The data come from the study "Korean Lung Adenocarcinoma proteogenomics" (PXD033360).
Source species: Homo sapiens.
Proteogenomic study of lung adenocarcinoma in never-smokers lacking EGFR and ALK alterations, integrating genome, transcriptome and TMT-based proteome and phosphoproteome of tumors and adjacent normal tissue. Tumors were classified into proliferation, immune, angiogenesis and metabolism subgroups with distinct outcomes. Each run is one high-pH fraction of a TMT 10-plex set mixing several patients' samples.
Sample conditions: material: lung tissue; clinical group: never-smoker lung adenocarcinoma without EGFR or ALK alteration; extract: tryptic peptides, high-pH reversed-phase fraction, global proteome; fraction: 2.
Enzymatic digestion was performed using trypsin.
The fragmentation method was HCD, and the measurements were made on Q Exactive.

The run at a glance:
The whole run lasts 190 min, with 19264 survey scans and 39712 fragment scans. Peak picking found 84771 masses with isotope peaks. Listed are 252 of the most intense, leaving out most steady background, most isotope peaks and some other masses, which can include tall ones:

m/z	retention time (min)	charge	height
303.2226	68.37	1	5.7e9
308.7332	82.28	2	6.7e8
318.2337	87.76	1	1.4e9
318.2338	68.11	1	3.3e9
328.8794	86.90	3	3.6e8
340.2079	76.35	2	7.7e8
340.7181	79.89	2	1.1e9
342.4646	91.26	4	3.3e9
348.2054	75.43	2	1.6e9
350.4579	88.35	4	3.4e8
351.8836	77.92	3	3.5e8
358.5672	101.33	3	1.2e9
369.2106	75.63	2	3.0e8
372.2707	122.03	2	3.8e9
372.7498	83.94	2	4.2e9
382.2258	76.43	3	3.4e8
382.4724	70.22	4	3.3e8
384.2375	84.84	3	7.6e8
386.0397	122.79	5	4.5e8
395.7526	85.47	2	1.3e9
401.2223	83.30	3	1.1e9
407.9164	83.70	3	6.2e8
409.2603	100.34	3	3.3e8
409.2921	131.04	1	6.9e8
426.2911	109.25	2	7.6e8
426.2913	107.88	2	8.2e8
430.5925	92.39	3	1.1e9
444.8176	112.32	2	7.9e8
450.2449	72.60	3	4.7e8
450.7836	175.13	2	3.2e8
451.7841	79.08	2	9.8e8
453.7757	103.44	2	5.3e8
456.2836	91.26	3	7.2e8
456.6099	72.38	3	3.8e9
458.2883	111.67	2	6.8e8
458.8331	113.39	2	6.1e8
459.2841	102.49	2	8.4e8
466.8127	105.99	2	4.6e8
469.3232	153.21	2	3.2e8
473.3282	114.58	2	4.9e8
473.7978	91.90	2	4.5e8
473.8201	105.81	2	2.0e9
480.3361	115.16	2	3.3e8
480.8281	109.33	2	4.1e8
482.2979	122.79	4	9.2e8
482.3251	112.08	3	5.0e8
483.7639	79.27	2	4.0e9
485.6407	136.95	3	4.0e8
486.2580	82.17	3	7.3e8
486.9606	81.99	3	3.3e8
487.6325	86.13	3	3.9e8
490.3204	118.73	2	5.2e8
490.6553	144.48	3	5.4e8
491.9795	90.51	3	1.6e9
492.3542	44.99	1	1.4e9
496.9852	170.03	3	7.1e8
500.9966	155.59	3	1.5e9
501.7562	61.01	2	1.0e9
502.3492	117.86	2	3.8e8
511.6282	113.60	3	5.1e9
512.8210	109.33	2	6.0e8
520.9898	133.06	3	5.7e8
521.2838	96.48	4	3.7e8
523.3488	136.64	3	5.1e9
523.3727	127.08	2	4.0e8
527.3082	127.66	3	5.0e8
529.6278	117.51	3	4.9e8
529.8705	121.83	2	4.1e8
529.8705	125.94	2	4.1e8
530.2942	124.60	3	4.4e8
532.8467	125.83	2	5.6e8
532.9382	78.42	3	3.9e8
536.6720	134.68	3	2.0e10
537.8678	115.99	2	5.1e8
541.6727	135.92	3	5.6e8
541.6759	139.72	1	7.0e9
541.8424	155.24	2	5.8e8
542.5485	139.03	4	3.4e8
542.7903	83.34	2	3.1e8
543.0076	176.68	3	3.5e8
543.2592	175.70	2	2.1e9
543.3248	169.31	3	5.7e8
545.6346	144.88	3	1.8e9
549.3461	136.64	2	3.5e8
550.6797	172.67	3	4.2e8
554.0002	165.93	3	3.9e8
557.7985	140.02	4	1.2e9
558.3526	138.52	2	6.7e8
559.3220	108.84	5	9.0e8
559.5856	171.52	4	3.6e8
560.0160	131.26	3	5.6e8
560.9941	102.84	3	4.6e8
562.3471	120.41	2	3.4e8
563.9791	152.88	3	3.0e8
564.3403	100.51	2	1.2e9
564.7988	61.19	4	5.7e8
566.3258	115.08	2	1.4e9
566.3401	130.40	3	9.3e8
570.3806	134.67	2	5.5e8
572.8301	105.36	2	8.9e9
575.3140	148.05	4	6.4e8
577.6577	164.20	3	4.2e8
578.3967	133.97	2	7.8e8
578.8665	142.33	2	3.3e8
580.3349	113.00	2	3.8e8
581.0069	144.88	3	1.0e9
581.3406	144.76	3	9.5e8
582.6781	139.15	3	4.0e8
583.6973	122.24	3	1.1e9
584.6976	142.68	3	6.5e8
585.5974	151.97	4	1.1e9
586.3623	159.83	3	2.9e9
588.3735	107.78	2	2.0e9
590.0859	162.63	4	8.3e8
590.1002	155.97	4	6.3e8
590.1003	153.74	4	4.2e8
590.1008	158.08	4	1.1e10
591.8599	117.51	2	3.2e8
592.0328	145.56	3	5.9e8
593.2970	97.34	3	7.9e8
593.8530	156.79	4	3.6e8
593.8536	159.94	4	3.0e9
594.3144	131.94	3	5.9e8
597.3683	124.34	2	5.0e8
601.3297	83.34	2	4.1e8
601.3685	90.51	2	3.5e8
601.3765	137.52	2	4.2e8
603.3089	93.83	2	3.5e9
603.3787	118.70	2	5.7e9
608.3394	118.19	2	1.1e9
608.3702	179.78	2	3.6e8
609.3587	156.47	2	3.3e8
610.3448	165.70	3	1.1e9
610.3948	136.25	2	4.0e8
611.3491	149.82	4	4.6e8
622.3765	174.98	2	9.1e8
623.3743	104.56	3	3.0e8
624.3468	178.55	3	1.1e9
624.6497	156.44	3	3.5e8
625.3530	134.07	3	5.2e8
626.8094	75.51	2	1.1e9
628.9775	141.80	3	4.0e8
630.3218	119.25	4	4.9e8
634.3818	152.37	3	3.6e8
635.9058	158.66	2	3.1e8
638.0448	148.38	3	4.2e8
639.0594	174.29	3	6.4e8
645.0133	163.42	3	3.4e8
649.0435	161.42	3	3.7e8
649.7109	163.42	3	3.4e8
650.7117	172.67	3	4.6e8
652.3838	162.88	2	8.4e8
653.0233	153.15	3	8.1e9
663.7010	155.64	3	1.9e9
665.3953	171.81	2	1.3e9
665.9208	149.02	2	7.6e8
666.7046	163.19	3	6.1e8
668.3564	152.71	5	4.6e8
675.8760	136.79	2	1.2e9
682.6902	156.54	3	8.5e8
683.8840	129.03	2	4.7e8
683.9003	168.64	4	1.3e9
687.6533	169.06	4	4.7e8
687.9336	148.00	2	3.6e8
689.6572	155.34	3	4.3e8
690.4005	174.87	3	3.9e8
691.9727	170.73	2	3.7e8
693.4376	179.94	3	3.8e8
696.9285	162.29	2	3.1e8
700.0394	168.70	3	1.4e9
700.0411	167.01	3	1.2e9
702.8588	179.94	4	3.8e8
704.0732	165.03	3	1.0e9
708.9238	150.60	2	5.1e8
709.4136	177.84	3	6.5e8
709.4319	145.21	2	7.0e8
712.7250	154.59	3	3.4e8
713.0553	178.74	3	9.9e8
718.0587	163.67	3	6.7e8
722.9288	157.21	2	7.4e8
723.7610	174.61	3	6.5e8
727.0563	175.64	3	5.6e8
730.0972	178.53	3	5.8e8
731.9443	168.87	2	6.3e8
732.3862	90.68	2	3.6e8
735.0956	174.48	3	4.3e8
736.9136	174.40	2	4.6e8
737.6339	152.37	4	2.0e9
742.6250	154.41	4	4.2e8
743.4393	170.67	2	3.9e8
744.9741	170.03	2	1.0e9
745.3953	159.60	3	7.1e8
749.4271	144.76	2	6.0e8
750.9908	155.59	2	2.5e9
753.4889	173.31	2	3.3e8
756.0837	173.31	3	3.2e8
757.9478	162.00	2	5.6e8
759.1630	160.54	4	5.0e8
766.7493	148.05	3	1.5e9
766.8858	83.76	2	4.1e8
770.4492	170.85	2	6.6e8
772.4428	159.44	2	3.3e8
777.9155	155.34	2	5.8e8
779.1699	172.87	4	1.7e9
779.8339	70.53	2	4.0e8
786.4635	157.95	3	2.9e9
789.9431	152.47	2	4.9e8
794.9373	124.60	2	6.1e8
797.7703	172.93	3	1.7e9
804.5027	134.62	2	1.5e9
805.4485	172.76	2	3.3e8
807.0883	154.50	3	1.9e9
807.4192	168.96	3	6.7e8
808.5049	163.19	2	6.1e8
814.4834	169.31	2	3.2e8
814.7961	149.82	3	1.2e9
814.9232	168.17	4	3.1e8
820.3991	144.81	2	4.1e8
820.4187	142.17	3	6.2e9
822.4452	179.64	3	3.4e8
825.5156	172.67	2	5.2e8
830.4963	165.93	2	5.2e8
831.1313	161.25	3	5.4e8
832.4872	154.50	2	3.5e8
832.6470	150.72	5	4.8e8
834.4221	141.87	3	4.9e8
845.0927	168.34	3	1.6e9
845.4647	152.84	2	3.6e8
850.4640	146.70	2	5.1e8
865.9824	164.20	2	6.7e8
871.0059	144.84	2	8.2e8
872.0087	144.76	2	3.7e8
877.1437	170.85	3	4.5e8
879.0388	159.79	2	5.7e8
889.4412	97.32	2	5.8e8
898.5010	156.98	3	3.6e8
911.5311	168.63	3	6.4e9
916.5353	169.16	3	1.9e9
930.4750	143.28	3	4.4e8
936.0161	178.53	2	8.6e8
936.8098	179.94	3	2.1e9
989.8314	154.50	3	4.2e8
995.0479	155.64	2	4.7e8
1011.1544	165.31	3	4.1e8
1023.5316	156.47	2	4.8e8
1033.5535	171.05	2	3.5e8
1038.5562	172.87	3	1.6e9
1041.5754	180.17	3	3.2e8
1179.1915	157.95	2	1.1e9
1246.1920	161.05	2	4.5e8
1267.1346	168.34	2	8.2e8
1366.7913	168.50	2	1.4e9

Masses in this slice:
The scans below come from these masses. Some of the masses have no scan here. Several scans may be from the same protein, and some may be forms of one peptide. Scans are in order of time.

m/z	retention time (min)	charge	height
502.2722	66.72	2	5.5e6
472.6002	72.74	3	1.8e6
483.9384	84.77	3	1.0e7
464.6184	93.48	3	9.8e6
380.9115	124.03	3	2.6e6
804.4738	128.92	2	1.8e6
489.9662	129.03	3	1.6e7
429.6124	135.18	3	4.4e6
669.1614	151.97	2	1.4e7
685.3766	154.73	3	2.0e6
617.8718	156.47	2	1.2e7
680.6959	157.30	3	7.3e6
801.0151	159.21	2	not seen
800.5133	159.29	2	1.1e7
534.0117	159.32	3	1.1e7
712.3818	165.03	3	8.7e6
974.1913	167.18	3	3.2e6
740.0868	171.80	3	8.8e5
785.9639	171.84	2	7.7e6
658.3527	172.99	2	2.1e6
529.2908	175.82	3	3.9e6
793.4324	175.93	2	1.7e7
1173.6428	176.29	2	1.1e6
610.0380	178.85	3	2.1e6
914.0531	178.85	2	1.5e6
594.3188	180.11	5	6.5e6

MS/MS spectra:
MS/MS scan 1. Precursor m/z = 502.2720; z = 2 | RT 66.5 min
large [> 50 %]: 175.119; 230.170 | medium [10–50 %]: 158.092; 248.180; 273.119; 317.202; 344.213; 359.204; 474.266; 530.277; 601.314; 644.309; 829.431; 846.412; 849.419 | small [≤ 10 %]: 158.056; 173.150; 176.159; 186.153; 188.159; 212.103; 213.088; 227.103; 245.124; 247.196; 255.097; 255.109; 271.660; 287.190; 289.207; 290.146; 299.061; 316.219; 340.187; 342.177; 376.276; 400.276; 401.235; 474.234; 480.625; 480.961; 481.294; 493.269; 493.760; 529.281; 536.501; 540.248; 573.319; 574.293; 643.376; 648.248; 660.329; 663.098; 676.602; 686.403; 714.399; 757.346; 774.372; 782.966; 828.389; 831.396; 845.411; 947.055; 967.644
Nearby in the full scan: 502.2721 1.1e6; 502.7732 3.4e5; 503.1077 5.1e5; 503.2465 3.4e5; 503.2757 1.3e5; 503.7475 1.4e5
Peptide call: (+229.16)-NGEAIDR [very high, 98%]
From: Cullin-4B (CUL4B, Q13620)
Marked peaks:
175.12 y1
290.15 y2
474.27 y4
660.33 y6
344.21 b1
401.24 b2
530.28 b3
601.31 b4
714.40 b5
829.43 b6
158.09 y1-NH3
273.12 y2-NH3
316.22 a1
573.32 a4
686.40 a5
493.27 p-H2O^2
493.76 p-NH3^2
230.17 cleaved tag

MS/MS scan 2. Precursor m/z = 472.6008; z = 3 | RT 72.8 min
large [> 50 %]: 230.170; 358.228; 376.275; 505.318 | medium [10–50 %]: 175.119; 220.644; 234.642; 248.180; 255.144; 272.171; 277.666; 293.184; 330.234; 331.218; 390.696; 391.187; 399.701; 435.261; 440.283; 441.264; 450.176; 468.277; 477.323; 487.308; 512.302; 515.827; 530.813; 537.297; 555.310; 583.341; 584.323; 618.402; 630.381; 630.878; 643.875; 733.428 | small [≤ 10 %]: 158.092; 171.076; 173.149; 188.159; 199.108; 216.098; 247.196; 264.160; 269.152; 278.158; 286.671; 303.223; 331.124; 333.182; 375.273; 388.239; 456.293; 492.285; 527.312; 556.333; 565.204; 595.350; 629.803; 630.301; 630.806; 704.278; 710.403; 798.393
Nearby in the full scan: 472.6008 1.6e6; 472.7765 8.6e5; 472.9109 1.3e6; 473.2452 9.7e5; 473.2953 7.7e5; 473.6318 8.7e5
Peptide call: (+229.16)-THSQDIEK(+229.16) [very high, 99%]
From: Tyrosine-protein kinase Fes/Fps (FES, P07332)
Marked peaks:
376.28 y1
505.32 y2
618.40 y3
733.43 y4
331.22 b1
468.28 b2
234.64 b2^2
555.31 b3
278.16 b3^2
798.39 b5
399.70 b5^2
487.31 y2-H2O
537.30 b3-H2O
269.15 b3-H2O^2
333.18 b4-H2O^2
390.70 b5-H2O^2
391.19 b5-NH3^2
303.22 a1
440.28 a2
527.31 a3
331.12 SQD internal
230.17 cleaved tag

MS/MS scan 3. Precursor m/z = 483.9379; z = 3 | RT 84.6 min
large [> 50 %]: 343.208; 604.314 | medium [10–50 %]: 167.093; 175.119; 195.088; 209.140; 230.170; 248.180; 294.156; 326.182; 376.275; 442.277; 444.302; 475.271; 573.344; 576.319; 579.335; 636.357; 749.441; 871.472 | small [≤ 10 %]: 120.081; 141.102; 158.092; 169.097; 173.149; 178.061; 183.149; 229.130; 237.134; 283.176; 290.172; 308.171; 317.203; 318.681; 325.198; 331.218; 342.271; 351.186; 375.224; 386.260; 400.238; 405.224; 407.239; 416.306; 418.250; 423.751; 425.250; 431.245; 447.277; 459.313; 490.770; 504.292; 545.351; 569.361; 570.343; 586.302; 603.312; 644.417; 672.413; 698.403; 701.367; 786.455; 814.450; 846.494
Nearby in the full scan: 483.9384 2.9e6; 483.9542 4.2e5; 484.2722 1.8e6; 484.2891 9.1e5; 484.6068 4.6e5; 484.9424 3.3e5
Peptide call: (+229.16)-STGEPLGHVPAR [very high, 99%]
From: Lipoma-preferred partner (LPP, Q93052)
Marked peaks:
175.12 y1
343.21 y3
442.28 y4
579.34 y5
290.17 y5^2
636.36 y6
318.68 y6^2
749.44 y7
375.22 y7^2
846.49 y8
423.75 y8^2
317.20 b1
418.25 b2
475.27 b3
604.31 b4
701.37 b5
814.45 b6
871.47 b7
158.09 y1-NH3
229.13 y2-NH3
325.20 y3-H2O
326.18 y3-NH3
425.25 y4-NH3
400.24 b2-H2O
586.30 b4-H2O
447.28 a3
576.32 a4
786.46 a6
141.10 PA-CO internal
167.09 GH-CO internal
169.10 PA internal
195.09 GH internal
209.14 HV-CO internal
237.13 HV internal
294.16 GHV internal
308.17 LGH internal
405.22 PLGH internal
407.24 LGHV internal
504.29 PLGHV internal
230.17 cleaved tag

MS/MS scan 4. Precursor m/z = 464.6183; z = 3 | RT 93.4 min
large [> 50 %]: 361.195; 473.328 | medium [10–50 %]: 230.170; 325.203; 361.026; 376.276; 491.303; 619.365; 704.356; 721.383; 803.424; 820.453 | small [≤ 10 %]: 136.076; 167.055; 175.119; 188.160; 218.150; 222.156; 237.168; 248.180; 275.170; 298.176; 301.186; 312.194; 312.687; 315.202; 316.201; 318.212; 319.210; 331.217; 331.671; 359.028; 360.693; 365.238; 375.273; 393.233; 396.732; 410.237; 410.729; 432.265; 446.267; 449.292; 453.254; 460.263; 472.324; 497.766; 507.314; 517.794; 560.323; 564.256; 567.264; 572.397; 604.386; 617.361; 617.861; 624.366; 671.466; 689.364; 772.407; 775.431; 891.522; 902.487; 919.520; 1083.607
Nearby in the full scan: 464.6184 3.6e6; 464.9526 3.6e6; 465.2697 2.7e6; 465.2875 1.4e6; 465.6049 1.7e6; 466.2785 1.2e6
Peptide call: (+229.16)-YRGDVVPK(+229.16) [very high, 99%]
From: Tubulin alpha-1A chain (TUBA1A, Q71U36) (or a close relative)
Marked peaks:
376.28 y1
473.33 y2
237.17 y2^2
572.40 y3
671.47 y4
393.23 b1
275.17 b2^2
721.38 b4
361.20 b4^2
820.45 b5
410.73 b5^2
919.52 b6
460.26 b6^2
491.30 y7-H2O^2
704.36 b4-NH3
803.42 b5-NH3
902.49 b6-NH3
365.24 a1
891.52 a6
136.08 imm Y
230.17 cleaved tag

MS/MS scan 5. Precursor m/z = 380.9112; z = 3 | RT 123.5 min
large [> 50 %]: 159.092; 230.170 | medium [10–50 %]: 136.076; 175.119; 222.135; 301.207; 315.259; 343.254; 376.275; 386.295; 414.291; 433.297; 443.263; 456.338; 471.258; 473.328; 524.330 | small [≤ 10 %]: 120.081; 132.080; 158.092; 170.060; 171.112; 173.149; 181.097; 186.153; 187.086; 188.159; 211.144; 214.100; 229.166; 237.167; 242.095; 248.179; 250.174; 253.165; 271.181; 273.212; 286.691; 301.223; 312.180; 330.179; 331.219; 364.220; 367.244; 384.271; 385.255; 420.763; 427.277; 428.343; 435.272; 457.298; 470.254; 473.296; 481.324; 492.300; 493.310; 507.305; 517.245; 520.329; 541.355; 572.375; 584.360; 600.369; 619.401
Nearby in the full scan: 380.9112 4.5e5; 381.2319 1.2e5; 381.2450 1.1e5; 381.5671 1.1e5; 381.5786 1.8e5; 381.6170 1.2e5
Peptide call: (+229.16)-ALWPLRR [moderate, 70%]
From: Alpha-L-iduronidase (IDUA, P35475), if the peptide is right
Marked peaks:
175.12 y1
331.22 y2
541.36 y4
271.18 y4^2
364.22 y5^2
420.76 y6^2
301.21 b1
414.29 b2
600.37 b3
158.09 y1-NH3
427.28 y3-NH3
524.33 y4-NH3
273.21 a1
386.30 a2
572.38 a3
367.24 PLR internal
159.09 imm W
230.17 cleaved tag

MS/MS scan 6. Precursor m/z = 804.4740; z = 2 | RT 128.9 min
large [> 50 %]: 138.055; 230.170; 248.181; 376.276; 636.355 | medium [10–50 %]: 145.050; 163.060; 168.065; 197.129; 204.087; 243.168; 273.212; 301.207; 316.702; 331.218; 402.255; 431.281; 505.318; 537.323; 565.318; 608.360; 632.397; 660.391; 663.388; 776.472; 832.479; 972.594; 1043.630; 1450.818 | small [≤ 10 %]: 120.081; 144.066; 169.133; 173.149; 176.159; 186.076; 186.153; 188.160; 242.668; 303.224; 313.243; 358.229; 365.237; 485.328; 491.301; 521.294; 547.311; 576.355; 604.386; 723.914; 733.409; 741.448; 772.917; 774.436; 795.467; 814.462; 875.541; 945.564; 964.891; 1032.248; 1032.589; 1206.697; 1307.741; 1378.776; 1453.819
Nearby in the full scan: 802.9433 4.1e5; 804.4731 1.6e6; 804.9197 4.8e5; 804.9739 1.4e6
Peptide call: (+229.16)-ATYAPVISAEK(+229.16) [very high, 99%]
From: Tubulin alpha-1A chain (TUBA1A, Q71U36) (or a close relative)
Marked peaks:
376.28 y1
505.32 y2
576.36 y3
663.39 y4
776.47 y5
875.54 y6
972.59 y7
1043.63 y8
1206.70 y9
1307.74 y10
301.21 b1
402.26 b2
565.32 b3
636.36 b4
733.41 b5
832.48 b6
945.56 b7
1032.59 b8
547.31 b3-H2O
814.46 b6-H2O
273.21 a1
537.32 a3
608.36 a4
795.47 p-H2O^2
169.13 PV-CO internal
197.13 PV internal
230.17 cleaved tag

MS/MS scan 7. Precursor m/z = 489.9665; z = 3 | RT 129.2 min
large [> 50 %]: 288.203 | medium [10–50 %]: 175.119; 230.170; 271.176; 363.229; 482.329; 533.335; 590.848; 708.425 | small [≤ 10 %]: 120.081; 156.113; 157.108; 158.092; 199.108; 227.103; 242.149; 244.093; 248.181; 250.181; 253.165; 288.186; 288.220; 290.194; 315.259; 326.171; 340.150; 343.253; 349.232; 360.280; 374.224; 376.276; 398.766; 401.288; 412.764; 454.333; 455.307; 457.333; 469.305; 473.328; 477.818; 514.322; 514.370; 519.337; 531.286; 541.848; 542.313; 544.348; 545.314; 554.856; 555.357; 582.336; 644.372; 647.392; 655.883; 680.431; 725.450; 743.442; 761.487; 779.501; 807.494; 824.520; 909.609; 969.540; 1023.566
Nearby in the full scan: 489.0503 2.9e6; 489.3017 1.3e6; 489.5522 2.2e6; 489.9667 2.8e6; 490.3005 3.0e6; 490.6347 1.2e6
Peptide call: (+229.16)-LRPEVLQDLR [very high, 99%]
From: Hippocalcin-like protein 1 (HPCAL1, P37235)
Marked peaks:
175.12 y1
288.20 y2
531.29 y4
644.37 y5
743.44 y6
969.54 y8
343.25 b1
250.18 b2^2
725.45 b4
363.23 b4^2
824.52 b5
412.76 b5^2
469.31 b6^2
533.34 b7^2
590.85 b8^2
647.39 b9^2
157.11 y1-H2O
158.09 y1-NH3
271.18 y2-NH3
482.33 b2-NH3
290.19 b3-NH3^2
708.43 b4-NH3
807.49 b5-NH3
582.34 b8-NH3^2
315.26 a1
199.11 PE-CO internal
227.10 PE internal
242.15 LQ internal
244.09 QD internal
326.17 PEV internal
230.17 cleaved tag

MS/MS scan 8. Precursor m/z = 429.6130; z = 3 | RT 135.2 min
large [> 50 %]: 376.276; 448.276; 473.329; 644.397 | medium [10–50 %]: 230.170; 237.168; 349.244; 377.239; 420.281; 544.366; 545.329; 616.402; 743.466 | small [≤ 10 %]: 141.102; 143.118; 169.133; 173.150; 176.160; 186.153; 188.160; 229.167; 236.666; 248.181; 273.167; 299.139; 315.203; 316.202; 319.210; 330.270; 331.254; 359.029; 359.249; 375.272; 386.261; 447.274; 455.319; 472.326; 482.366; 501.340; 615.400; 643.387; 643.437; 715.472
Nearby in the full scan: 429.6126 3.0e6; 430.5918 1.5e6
Peptide call: (+229.16)-FAPVVAPK(+229.16) [very high, 99%]
From: Lipoma-preferred partner (LPP, Q93052)
Marked peaks:
376.28 y1
473.33 y2
237.17 y2^2
544.37 y3
643.44 y4
420.28 y6^2
377.24 b1
448.28 b2
545.33 b3
644.40 b4
743.47 b5
359.25 y1-NH3
455.32 y2-H2O
349.24 a1
616.40 a4
715.47 a5
230.17 cleaved tag

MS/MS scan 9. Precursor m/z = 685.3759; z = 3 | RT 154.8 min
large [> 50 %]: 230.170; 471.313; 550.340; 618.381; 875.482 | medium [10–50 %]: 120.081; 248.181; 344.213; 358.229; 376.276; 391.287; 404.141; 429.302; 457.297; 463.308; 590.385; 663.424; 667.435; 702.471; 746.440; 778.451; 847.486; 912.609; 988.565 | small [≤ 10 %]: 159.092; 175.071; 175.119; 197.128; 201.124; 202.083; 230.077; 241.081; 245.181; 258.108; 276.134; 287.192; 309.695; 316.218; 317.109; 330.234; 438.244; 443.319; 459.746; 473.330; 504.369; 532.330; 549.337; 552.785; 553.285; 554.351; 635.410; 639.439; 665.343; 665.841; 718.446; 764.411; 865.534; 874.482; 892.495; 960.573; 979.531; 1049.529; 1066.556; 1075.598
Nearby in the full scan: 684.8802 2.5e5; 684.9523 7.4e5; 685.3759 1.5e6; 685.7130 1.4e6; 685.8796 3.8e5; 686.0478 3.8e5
Peptide call: (+229.16)-GALFQEISSNDISSK(+229.16) [very high, 99%]
From: DNA repair endonuclease XPF (ERCC4, Q92889)
Marked peaks:
376.28 y1
463.31 y2
550.34 y3
663.42 y4
778.45 y5
892.50 y6
979.53 y7
1066.56 y8
287.19 b1
358.23 b2
471.31 b3
618.38 b4
746.44 b5
875.48 b6
988.57 b7
1075.60 b8
532.33 y3-H2O
874.48 y6-H2O
1049.53 y8-NH3
330.23 a2
443.32 a3
590.39 a4
718.45 a5
847.49 a6
960.57 a7
175.07 SS internal
201.12 IS internal
202.08 SN internal
230.08 ND internal
258.11 QE internal
276.13 FQ internal
317.11 SND internal
404.14 SSND internal
120.08 imm F
230.17 cleaved tag

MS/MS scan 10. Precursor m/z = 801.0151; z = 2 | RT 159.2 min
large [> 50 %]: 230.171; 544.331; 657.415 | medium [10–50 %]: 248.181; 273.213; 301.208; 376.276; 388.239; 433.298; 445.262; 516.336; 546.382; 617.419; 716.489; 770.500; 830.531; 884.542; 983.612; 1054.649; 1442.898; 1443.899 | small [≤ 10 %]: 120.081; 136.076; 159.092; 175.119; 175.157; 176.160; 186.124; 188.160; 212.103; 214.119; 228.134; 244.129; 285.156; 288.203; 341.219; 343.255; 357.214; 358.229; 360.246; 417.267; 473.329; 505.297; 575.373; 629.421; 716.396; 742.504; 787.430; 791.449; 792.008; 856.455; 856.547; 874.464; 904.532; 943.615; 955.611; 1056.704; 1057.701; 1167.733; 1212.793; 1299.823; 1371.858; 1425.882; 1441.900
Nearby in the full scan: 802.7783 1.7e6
Peptide call: (+229.16)-ASGVLINVALGK(+229.16) selected as M+1 [very high, 99%]
From: Polypeptide N-acetylgalactosaminyltransferase 5 (GALNT5, Q7Z7M9)
Marked peaks:
376.28 y1
433.30 y2
546.38 y3
617.42 y4
716.49 y5
830.53 y6
943.62 y7
1056.70 y8
1212.79 y10
1299.82 y11
301.21 b1
388.24 b2
445.26 b3
544.33 b4
657.42 b5
770.50 b6
884.54 b7
983.61 b8
1054.65 b9
1167.73 b10
273.21 a1
360.25 a2
417.27 a3
516.34 a4
629.42 a5
742.50 a6
856.55 a7
955.61 a8
792.01 p-NH3^2
186.12 NV-CO internal
214.12 NV internal
228.13 IN internal
244.13 SGV internal
285.16 NVA internal
341.22 LIN internal
357.21 SGVL internal
230.17 cleaved tag
1057.70 y8 iso1

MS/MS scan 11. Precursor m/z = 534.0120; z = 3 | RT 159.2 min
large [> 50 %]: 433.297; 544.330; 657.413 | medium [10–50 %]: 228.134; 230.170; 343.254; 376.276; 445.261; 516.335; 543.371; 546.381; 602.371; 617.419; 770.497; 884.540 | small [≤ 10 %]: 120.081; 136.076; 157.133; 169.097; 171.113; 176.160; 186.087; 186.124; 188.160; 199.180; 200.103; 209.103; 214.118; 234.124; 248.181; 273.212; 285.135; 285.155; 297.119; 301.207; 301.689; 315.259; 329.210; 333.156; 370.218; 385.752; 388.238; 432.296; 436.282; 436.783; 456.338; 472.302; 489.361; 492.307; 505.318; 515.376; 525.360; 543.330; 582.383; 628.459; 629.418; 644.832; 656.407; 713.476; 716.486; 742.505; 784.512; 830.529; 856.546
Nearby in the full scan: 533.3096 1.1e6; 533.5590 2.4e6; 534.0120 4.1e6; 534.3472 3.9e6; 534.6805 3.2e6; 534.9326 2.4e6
Peptide call: (+229.16)-ASGVLINVALGK(+229.16) [very high, 99%]
From: Polypeptide N-acetylgalactosaminyltransferase 5 (GALNT5, Q7Z7M9)
Marked peaks:
376.28 y1
433.30 y2
546.38 y3
617.42 y4
716.49 y5
830.53 y6
301.21 b1
388.24 b2
445.26 b3
544.33 b4
657.41 b5
770.50 b6
884.54 b7
273.21 a1
516.34 a4
629.42 a5
742.51 a6
856.55 a7
171.11 VA internal
186.12 NV-CO internal
214.12 NV internal
228.13 IN internal
285.16 NVA internal
230.17 cleaved tag

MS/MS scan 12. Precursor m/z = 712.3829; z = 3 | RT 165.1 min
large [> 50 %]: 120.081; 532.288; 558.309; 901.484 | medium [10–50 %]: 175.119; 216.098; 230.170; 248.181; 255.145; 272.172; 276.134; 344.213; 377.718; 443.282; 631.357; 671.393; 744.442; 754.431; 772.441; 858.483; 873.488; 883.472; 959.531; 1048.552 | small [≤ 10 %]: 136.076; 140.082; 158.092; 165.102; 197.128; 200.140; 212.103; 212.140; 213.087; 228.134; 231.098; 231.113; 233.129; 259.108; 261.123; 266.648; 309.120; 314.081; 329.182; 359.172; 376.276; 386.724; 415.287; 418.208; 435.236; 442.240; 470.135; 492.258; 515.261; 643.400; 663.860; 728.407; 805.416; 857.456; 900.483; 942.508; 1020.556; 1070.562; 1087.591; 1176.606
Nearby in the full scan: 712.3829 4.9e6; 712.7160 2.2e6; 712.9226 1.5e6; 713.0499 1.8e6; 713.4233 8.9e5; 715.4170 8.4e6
Peptide call: (+229.16)-NVDLTEFQTNLVPYPR [very high, 99%]
From: Tubulin alpha-1A chain (TUBA1A, Q71U36) (or a close relative)
Marked peaks:
175.12 y1
272.17 y2
435.24 y3
532.29 y4
266.65 y4^2
631.36 y5
744.44 y6
858.48 y7
959.53 y8
1087.59 y9
344.21 b1
443.28 b2
558.31 b3
671.39 b4
772.44 b5
901.48 b6
1048.55 b7
1176.61 b8
158.09 y1-NH3
255.15 y2-NH3
418.21 y3-NH3
515.26 y4-NH3
942.51 y8-NH3
1070.56 y9-NH3
754.43 b5-H2O
883.47 b6-H2O
415.29 a2
643.40 a4
873.49 a6
1020.56 a7
197.13 VP internal
200.14 NL-CO internal
213.09 TE-H2O internal
216.10 TN internal
228.13 NL internal
231.10 TE internal
233.13 PY-CO internal
261.12 PY internal
276.13 FQ internal
329.18 TNL internal
120.08 imm F
136.08 imm Y
230.17 cleaved tag

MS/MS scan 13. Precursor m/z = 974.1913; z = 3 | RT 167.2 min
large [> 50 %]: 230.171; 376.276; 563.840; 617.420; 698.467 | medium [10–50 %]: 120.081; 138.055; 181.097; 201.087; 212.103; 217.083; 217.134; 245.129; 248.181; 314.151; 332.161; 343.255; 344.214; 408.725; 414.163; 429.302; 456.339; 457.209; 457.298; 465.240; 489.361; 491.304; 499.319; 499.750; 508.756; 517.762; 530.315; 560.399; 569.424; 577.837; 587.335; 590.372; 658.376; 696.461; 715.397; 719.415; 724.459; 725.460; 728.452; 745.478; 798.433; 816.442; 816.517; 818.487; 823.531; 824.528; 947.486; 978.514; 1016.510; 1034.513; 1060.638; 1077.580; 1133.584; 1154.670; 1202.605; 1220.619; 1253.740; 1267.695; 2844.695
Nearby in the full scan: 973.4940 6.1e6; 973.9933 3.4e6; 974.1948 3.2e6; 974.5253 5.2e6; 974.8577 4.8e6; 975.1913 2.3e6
Peptide call: (+229.16)-LLLEPM(+15.99)FEVPNSDIVC(+57.02)VEVDK(+229.16) [very high, 99%]
From: ATP-dependent clpX-like chaperone, mitochondrial (CLPX, O76031)
Marked peaks:
376.28 y1
491.30 y2
590.37 y3
719.42 y4
818.49 y5
978.51 y6
1077.58 y7
343.26 b1
456.34 b2
569.42 b3
698.47 b4
1154.67 b8-CH4SO
1253.74 b9-CH4SO
414.16 PNSD internal
120.08 imm F
230.17 cleaved tag

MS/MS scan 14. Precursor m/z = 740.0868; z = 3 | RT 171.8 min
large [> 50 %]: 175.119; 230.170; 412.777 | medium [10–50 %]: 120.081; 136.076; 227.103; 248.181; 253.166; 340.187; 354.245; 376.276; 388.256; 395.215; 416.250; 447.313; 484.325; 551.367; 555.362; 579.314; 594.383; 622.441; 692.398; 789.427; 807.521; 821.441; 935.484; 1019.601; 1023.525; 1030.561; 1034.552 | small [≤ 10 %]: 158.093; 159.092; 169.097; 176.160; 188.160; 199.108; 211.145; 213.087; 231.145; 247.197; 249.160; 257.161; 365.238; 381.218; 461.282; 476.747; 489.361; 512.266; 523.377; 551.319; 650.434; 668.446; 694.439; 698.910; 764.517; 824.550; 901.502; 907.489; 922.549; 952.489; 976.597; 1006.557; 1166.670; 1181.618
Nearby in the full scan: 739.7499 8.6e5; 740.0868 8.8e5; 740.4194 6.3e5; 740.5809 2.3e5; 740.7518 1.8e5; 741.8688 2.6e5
Peptide call: (+229.16)-WYLENVFPDLRAPIVR selected as M+1 [very high, 99%]
From: Polypeptide N-acetylgalactosaminyltransferase 5 (GALNT5, Q7Z7M9)
Marked peaks:
175.12 y1
484.33 y4
555.36 y5
824.55 y7
412.78 y7^2
698.91 y12^2
901.50 y15^2
416.25 b1
579.31 b2
692.40 b3
821.44 b4
935.48 b5
1034.55 b6
1181.62 b7
158.09 y1-NH3
257.16 y2-NH3
694.44 y6-NH3
807.52 y7-NH3
922.55 y8-NH3
461.28 y8-H2O^2
1019.60 y9-NH3
1166.67 y10-NH3
388.26 a1
551.32 a2
907.49 a5
1006.56 a6
169.10 AP internal
211.15 PI internal
213.09 PD internal
120.08 imm F
136.08 imm Y
159.09 imm W
230.17 cleaved tag

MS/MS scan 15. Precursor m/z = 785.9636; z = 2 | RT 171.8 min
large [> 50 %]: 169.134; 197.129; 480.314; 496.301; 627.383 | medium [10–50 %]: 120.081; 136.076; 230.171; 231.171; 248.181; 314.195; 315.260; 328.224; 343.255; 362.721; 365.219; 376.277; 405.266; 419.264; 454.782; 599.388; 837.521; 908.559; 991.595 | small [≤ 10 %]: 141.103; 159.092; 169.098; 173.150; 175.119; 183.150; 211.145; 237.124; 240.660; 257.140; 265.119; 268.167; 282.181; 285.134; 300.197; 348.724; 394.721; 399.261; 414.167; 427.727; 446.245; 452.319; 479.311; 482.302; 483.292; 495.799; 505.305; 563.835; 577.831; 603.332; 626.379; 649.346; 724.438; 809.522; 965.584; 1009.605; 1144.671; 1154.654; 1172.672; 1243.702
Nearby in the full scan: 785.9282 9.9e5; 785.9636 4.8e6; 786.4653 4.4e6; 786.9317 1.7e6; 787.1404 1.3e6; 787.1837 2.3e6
Peptide call: (+229.16)-IHFPLATYAPVI [very high, 99%]
From: Tubulin alpha-1A chain (TUBA1A, Q71U36) (or a close relative)
Marked peaks:
231.17 y2
328.22 y3
399.26 y4
343.26 b1
480.31 b2
627.38 b3
724.44 b4
837.52 b5
908.56 b6
454.78 b6^2
1009.61 b7
505.31 b7^2
1172.67 b8
1243.70 b9
991.60 b7-H2O
496.30 b7-H2O^2
1154.65 b8-H2O
577.83 b8-H2O^2
315.26 a1
452.32 a2
599.39 a3
809.52 a5
1144.67 a8
141.10 AP-CO internal
169.10 AP internal
169.13 PV-CO internal
183.15 PL-CO internal
197.13 PV internal
211.15 PL internal
237.12 TY-CO internal
257.14 HF-CO internal
265.12 TY internal
268.17 APV internal
282.18 PLA internal
285.13 HF internal
120.08 imm F
136.08 imm Y
230.17 cleaved tag

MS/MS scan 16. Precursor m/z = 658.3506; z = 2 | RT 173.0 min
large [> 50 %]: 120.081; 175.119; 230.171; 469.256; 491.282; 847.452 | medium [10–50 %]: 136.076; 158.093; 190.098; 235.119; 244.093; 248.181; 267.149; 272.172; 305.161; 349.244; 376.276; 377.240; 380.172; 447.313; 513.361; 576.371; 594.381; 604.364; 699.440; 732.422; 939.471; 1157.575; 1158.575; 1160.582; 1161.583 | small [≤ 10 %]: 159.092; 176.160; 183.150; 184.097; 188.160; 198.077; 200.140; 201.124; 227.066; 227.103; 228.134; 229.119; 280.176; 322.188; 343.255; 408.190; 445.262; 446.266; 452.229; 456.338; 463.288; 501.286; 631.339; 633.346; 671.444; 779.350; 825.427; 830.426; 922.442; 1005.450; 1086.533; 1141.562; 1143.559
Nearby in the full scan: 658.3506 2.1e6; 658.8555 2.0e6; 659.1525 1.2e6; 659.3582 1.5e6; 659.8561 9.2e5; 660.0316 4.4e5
Peptide call: (+229.16)-FNIQDFFR [very high, 99%]
From: Unconventional myosin-IXa (MYO9A, B2RTY4)
Marked peaks:
175.12 y1
322.19 y2
469.26 y3
825.43 y6
939.47 y7
377.24 b1
491.28 b2
604.36 b3
732.42 b4
847.45 b5
158.09 y1-NH3
305.16 y2-NH3
452.23 y3-NH3
922.44 y7-NH3
830.43 b5-NH3
349.24 a1
463.29 a2
576.37 a3
200.14 NI-CO internal
228.13 NI internal
244.09 QD internal
120.08 imm F
230.17 cleaved tag

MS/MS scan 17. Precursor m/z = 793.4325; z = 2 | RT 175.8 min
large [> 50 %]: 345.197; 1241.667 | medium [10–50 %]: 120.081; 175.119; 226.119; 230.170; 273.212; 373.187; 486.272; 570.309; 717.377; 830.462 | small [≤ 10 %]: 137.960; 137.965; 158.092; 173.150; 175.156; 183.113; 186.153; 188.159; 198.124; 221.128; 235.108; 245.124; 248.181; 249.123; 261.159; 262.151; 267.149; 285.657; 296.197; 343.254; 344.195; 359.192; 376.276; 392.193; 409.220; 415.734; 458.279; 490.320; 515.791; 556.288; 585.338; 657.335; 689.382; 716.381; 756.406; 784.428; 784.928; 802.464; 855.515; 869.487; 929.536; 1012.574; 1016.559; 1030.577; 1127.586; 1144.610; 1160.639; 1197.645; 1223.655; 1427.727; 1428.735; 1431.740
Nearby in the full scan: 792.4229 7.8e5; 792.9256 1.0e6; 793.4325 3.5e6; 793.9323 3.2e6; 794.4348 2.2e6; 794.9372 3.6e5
Peptide call: (+229.16)-DPQFLVTFFSR [very high, 99%]
From: UPF0598 protein C8orf82 (C8orf82, Q6P1X6)
Marked peaks:
175.12 y1
262.15 y2
409.22 y3
556.29 y4
657.34 y5
756.41 y6
869.49 y7
1016.56 y8
1144.61 y9
1241.67 y10
345.20 b1
570.31 b3
717.38 b4
830.46 b5
929.54 b6
1030.58 b7
158.09 y1-NH3
245.12 y2-NH3
392.19 y3-NH3
1127.59 y9-NH3
1223.66 y10-H2O
1012.57 b7-H2O
689.38 a4
802.46 a5
784.43 p-H2O^2
198.12 PQ-CO internal
221.13 TF-CO internal
226.12 PQ internal
235.11 FS internal
249.12 TF internal
261.16 FL internal
373.19 PQF internal
486.27 PQFL internal
585.34 PQFLV internal
120.08 imm F
230.17 cleaved tag
784.93 p-H2O^2 iso1

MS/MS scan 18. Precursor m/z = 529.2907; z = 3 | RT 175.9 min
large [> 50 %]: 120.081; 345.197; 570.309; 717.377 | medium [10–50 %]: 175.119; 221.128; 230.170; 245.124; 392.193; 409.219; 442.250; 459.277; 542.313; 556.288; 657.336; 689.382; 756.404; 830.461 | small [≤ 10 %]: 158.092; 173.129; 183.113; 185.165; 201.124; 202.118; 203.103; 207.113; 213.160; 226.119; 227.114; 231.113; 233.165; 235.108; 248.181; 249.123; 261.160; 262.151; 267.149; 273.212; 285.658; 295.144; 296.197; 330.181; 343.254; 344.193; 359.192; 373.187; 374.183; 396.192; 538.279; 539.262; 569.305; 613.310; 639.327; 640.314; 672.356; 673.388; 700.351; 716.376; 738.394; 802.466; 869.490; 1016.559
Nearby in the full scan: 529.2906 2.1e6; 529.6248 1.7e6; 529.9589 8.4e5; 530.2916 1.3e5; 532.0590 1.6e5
The same neutral mass as scan 17, in a different charge state and at about the same time. Recurring here: that scan's y1, y2, y3, y4, y5, y6, y7 and y8.
Peptide call: (+229.16)-DPQFLVTFFSR [very high, 99%]
From: UPF0598 protein C8orf82 (C8orf82, Q6P1X6)
Marked peaks:
175.12 y1
262.15 y2
409.22 y3
556.29 y4
657.34 y5
756.40 y6
869.49 y7
1016.56 y8
345.20 b1
442.25 b2
570.31 b3
717.38 b4
830.46 b5
158.09 y1-NH3
245.12 y2-NH3
392.19 y3-NH3
538.28 y4-H2O
539.26 y4-NH3
639.33 y5-H2O
640.31 y5-NH3
738.39 y6-H2O
700.35 b4-NH3
542.31 a3
689.38 a4
802.47 a5
173.13 VT-CO internal
183.11 VT-H2O internal
185.17 LV-CO internal
201.12 VT internal
207.11 FS-CO internal
213.16 LV internal
221.13 TF-CO internal
226.12 PQ internal
231.11 TF-H2O internal
233.17 FL-CO internal
235.11 FS internal
249.12 TF internal
261.16 FL internal
267.15 FF-CO internal
295.14 FF internal
373.19 PQF internal
396.19 TFF internal
120.08 imm F
230.17 cleaved tag

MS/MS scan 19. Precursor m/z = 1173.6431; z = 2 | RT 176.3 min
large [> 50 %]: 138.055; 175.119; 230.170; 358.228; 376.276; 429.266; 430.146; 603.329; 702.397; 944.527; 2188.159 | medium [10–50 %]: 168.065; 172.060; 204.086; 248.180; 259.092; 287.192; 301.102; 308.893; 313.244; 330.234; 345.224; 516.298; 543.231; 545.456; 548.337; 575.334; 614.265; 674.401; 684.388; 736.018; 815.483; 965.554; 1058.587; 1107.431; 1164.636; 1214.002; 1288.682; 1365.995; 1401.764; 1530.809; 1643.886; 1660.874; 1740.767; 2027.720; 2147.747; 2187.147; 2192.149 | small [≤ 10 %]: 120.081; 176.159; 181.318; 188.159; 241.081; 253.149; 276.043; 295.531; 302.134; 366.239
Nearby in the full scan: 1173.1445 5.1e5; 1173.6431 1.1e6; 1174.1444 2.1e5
Peptide call: (+229.16)-GAASSVLELTEAELVTAEAVR selected as M+1 [very high, 99%]
From: Cytosolic 10-formyltetrahydrofolate dehydrogenase (ALDH1L1, O75891)
Marked peaks:
175.12 y1
345.22 y3
1058.59 y10
1288.68 y12
1401.76 y13
1530.81 y14
1643.89 y15
287.19 b1
358.23 b2
429.27 b3
516.30 b4
603.33 b5
702.40 b6
815.48 b7
944.53 b8
684.39 b6-H2O
330.23 a2
575.33 a5
674.40 a6
1164.64 p-NH3^2
302.13 TEA internal
230.17 cleaved tag

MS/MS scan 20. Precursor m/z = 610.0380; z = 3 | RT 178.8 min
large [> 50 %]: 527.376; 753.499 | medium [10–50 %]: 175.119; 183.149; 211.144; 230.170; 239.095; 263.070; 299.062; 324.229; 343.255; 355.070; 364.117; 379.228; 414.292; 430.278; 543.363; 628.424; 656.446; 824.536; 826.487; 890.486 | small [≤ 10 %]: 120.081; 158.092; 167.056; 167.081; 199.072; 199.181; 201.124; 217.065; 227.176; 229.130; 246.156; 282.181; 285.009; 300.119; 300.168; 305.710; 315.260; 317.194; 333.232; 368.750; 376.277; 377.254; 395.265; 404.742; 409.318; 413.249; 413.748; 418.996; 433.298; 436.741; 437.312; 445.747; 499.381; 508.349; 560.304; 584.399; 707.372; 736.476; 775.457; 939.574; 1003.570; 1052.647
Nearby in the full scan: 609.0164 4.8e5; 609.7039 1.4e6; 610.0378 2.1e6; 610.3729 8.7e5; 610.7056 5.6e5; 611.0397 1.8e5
Peptide call: (+229.16)-LALTM(+15.99)DLAPLLLAAR selected as M+1 [very high, 99%]
From: UPF0598 protein C8orf82 (C8orf82, Q6P1X6)
Marked peaks:
175.12 y1
246.16 y2
317.19 y3
430.28 y4
543.36 y5
656.45 y6
753.50 y7
377.25 y7^2
824.54 y8
1052.65 y10
343.26 b1
414.29 b2
527.38 b3
628.42 b4
775.46 b5
890.49 b6
1003.57 b7
158.09 y1-NH3
229.13 y2-NH3
300.17 y3-NH3
413.25 y4-NH3
736.48 y7-NH3
826.49 b6-CH4SO
939.57 b7-CH4SO
315.26 a1
499.38 a3
183.15 PL-CO internal
199.18 LL-CO internal
211.14 PL internal
227.18 LL internal
263.07 M(+15.99)D internal
282.18 LAP internal
324.23 PLL internal
364.12 TM(+15.99)D internal
395.27 LAPL internal
437.31 PLLL internal
508.35 PLLLA internal
230.17 cleaved tag

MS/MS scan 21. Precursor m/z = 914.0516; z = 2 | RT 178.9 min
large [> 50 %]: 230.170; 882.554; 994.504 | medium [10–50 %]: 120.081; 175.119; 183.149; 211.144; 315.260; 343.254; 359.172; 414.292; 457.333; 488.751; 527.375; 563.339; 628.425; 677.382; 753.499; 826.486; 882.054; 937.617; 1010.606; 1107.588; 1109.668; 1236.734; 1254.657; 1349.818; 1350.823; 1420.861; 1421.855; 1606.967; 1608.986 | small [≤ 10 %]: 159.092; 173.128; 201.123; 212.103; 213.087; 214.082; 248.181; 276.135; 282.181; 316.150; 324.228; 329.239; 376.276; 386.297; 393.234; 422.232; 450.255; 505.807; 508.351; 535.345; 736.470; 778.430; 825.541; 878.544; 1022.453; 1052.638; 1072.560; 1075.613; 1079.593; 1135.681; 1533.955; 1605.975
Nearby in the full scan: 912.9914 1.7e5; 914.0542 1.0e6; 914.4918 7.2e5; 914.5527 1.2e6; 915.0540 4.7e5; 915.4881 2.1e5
Peptide call: (+229.16)-LALTM(+15.99)DLAPLLLAAR [very high, 99%]
From: UPF0598 protein C8orf82 (C8orf82, Q6P1X6)
Marked peaks:
175.12 y1
753.50 y7
937.62 y9
1052.64 y10
343.25 b1
414.29 b2
527.38 b3
628.43 b4
736.47 y7-NH3
1135.68 y11-CH4SO
1236.73 y12-CH4SO
1349.82 y13-CH4SO
1420.86 y14-CH4SO
826.49 b6-CH4SO
1010.61 b8-CH4SO
315.26 a1
386.30 a2
882.05 p-CH4SO^2
282.18 LAP internal
324.23 PLL internal
508.35 PLLLA internal
230.17 cleaved tag
882.55 p-CH4SO^2 iso1
1350.82 y13-CH4SO iso1
1421.86 y14-CH4SO iso1

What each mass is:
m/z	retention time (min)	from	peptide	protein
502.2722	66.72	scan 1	(+229.16)-NGEAIDR	CUL4B
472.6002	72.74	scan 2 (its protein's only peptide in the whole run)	(+229.16)-THSQDIEK(+229.16)	FES (rests on one peptide)
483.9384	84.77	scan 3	(+229.16)-STGEPLGHVPAR	LPP
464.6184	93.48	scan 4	(+229.16)-YRGDVVPK(+229.16)	TUBA1A (or a close relative)
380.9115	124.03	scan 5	(+229.16)-ALWPLRR (uncertain)	IDUA, if the peptide is right
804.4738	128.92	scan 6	(+229.16)-ATYAPVISAEK(+229.16)	TUBA1A (or a close relative)
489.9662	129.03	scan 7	(+229.16)-LRPEVLQDLR	HPCAL1
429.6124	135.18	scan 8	(+229.16)-FAPVVAPK(+229.16)	LPP
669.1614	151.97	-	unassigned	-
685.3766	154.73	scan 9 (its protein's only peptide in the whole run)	(+229.16)-GALFQEISSNDISSK(+229.16)	ERCC4 (rests on one peptide)
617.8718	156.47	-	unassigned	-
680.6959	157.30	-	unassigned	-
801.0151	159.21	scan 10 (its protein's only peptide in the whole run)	(+229.16)-ASGVLINVALGK(+229.16) selected as M+1	GALNT5 (rests on one peptide)
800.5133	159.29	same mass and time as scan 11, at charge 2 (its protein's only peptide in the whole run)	(+229.16)-ASGVLINVALGK(+229.16)	GALNT5 (rests on one peptide)
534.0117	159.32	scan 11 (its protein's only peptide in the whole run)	(+229.16)-ASGVLINVALGK(+229.16)	GALNT5 (rests on one peptide)
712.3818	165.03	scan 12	(+229.16)-NVDLTEFQTNLVPYPR	TUBA1A (or a close relative)
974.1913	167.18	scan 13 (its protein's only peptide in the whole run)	(+229.16)-LLLEPM(+15.99)FEVPNSDIVC(+57.02)VEVDK(+229.16)	CLPX (rests on one peptide)
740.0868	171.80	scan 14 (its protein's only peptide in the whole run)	(+229.16)-WYLENVFPDLRAPIVR selected as M+1	GALNT5 (rests on one peptide)
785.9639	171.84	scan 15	(+229.16)-IHFPLATYAPVI	TUBA1A (or a close relative)
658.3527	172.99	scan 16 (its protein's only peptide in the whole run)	(+229.16)-FNIQDFFR	MYO9A (rests on one peptide)
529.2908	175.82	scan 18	(+229.16)-DPQFLVTFFSR	C8orf82
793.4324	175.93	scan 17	(+229.16)-DPQFLVTFFSR	C8orf82
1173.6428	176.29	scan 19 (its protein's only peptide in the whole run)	(+229.16)-GAASSVLELTEAELVTAEAVR selected as M+1	ALDH1L1 (rests on one peptide)
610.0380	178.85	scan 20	(+229.16)-LALTM(+15.99)DLAPLLLAAR selected as M+1	C8orf82
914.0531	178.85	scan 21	(+229.16)-LALTM(+15.99)DLAPLLLAAR	C8orf82
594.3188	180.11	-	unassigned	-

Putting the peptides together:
- Scans 3 and 8: 2 peptides of Lipoma-preferred partner (LPP, Q93052). These scans cover residues 11-22 and 45-52 of its 612 residues.
- Scans 4, 6, 12 and 15: 4 peptides of Tubulin alpha-1A chain (TUBA1A, Q71U36). These scans cover residues 249-280 and 319-326 of its 451 residues. Each could also come from a close relative.
- Scans 10, 11 and 14: 2 peptides of Polypeptide N-acetylgalactosaminyltransferase 5 (GALNT5, Q7Z7M9). These scans cover residues 794-821 of its 940 residues.
- Scans 17, 18, 20 and 21: 2 peptides of UPF0598 protein C8orf82 (C8orf82, Q6P1X6). These scans cover residues 69-79 and 200-214 of its 216 residues.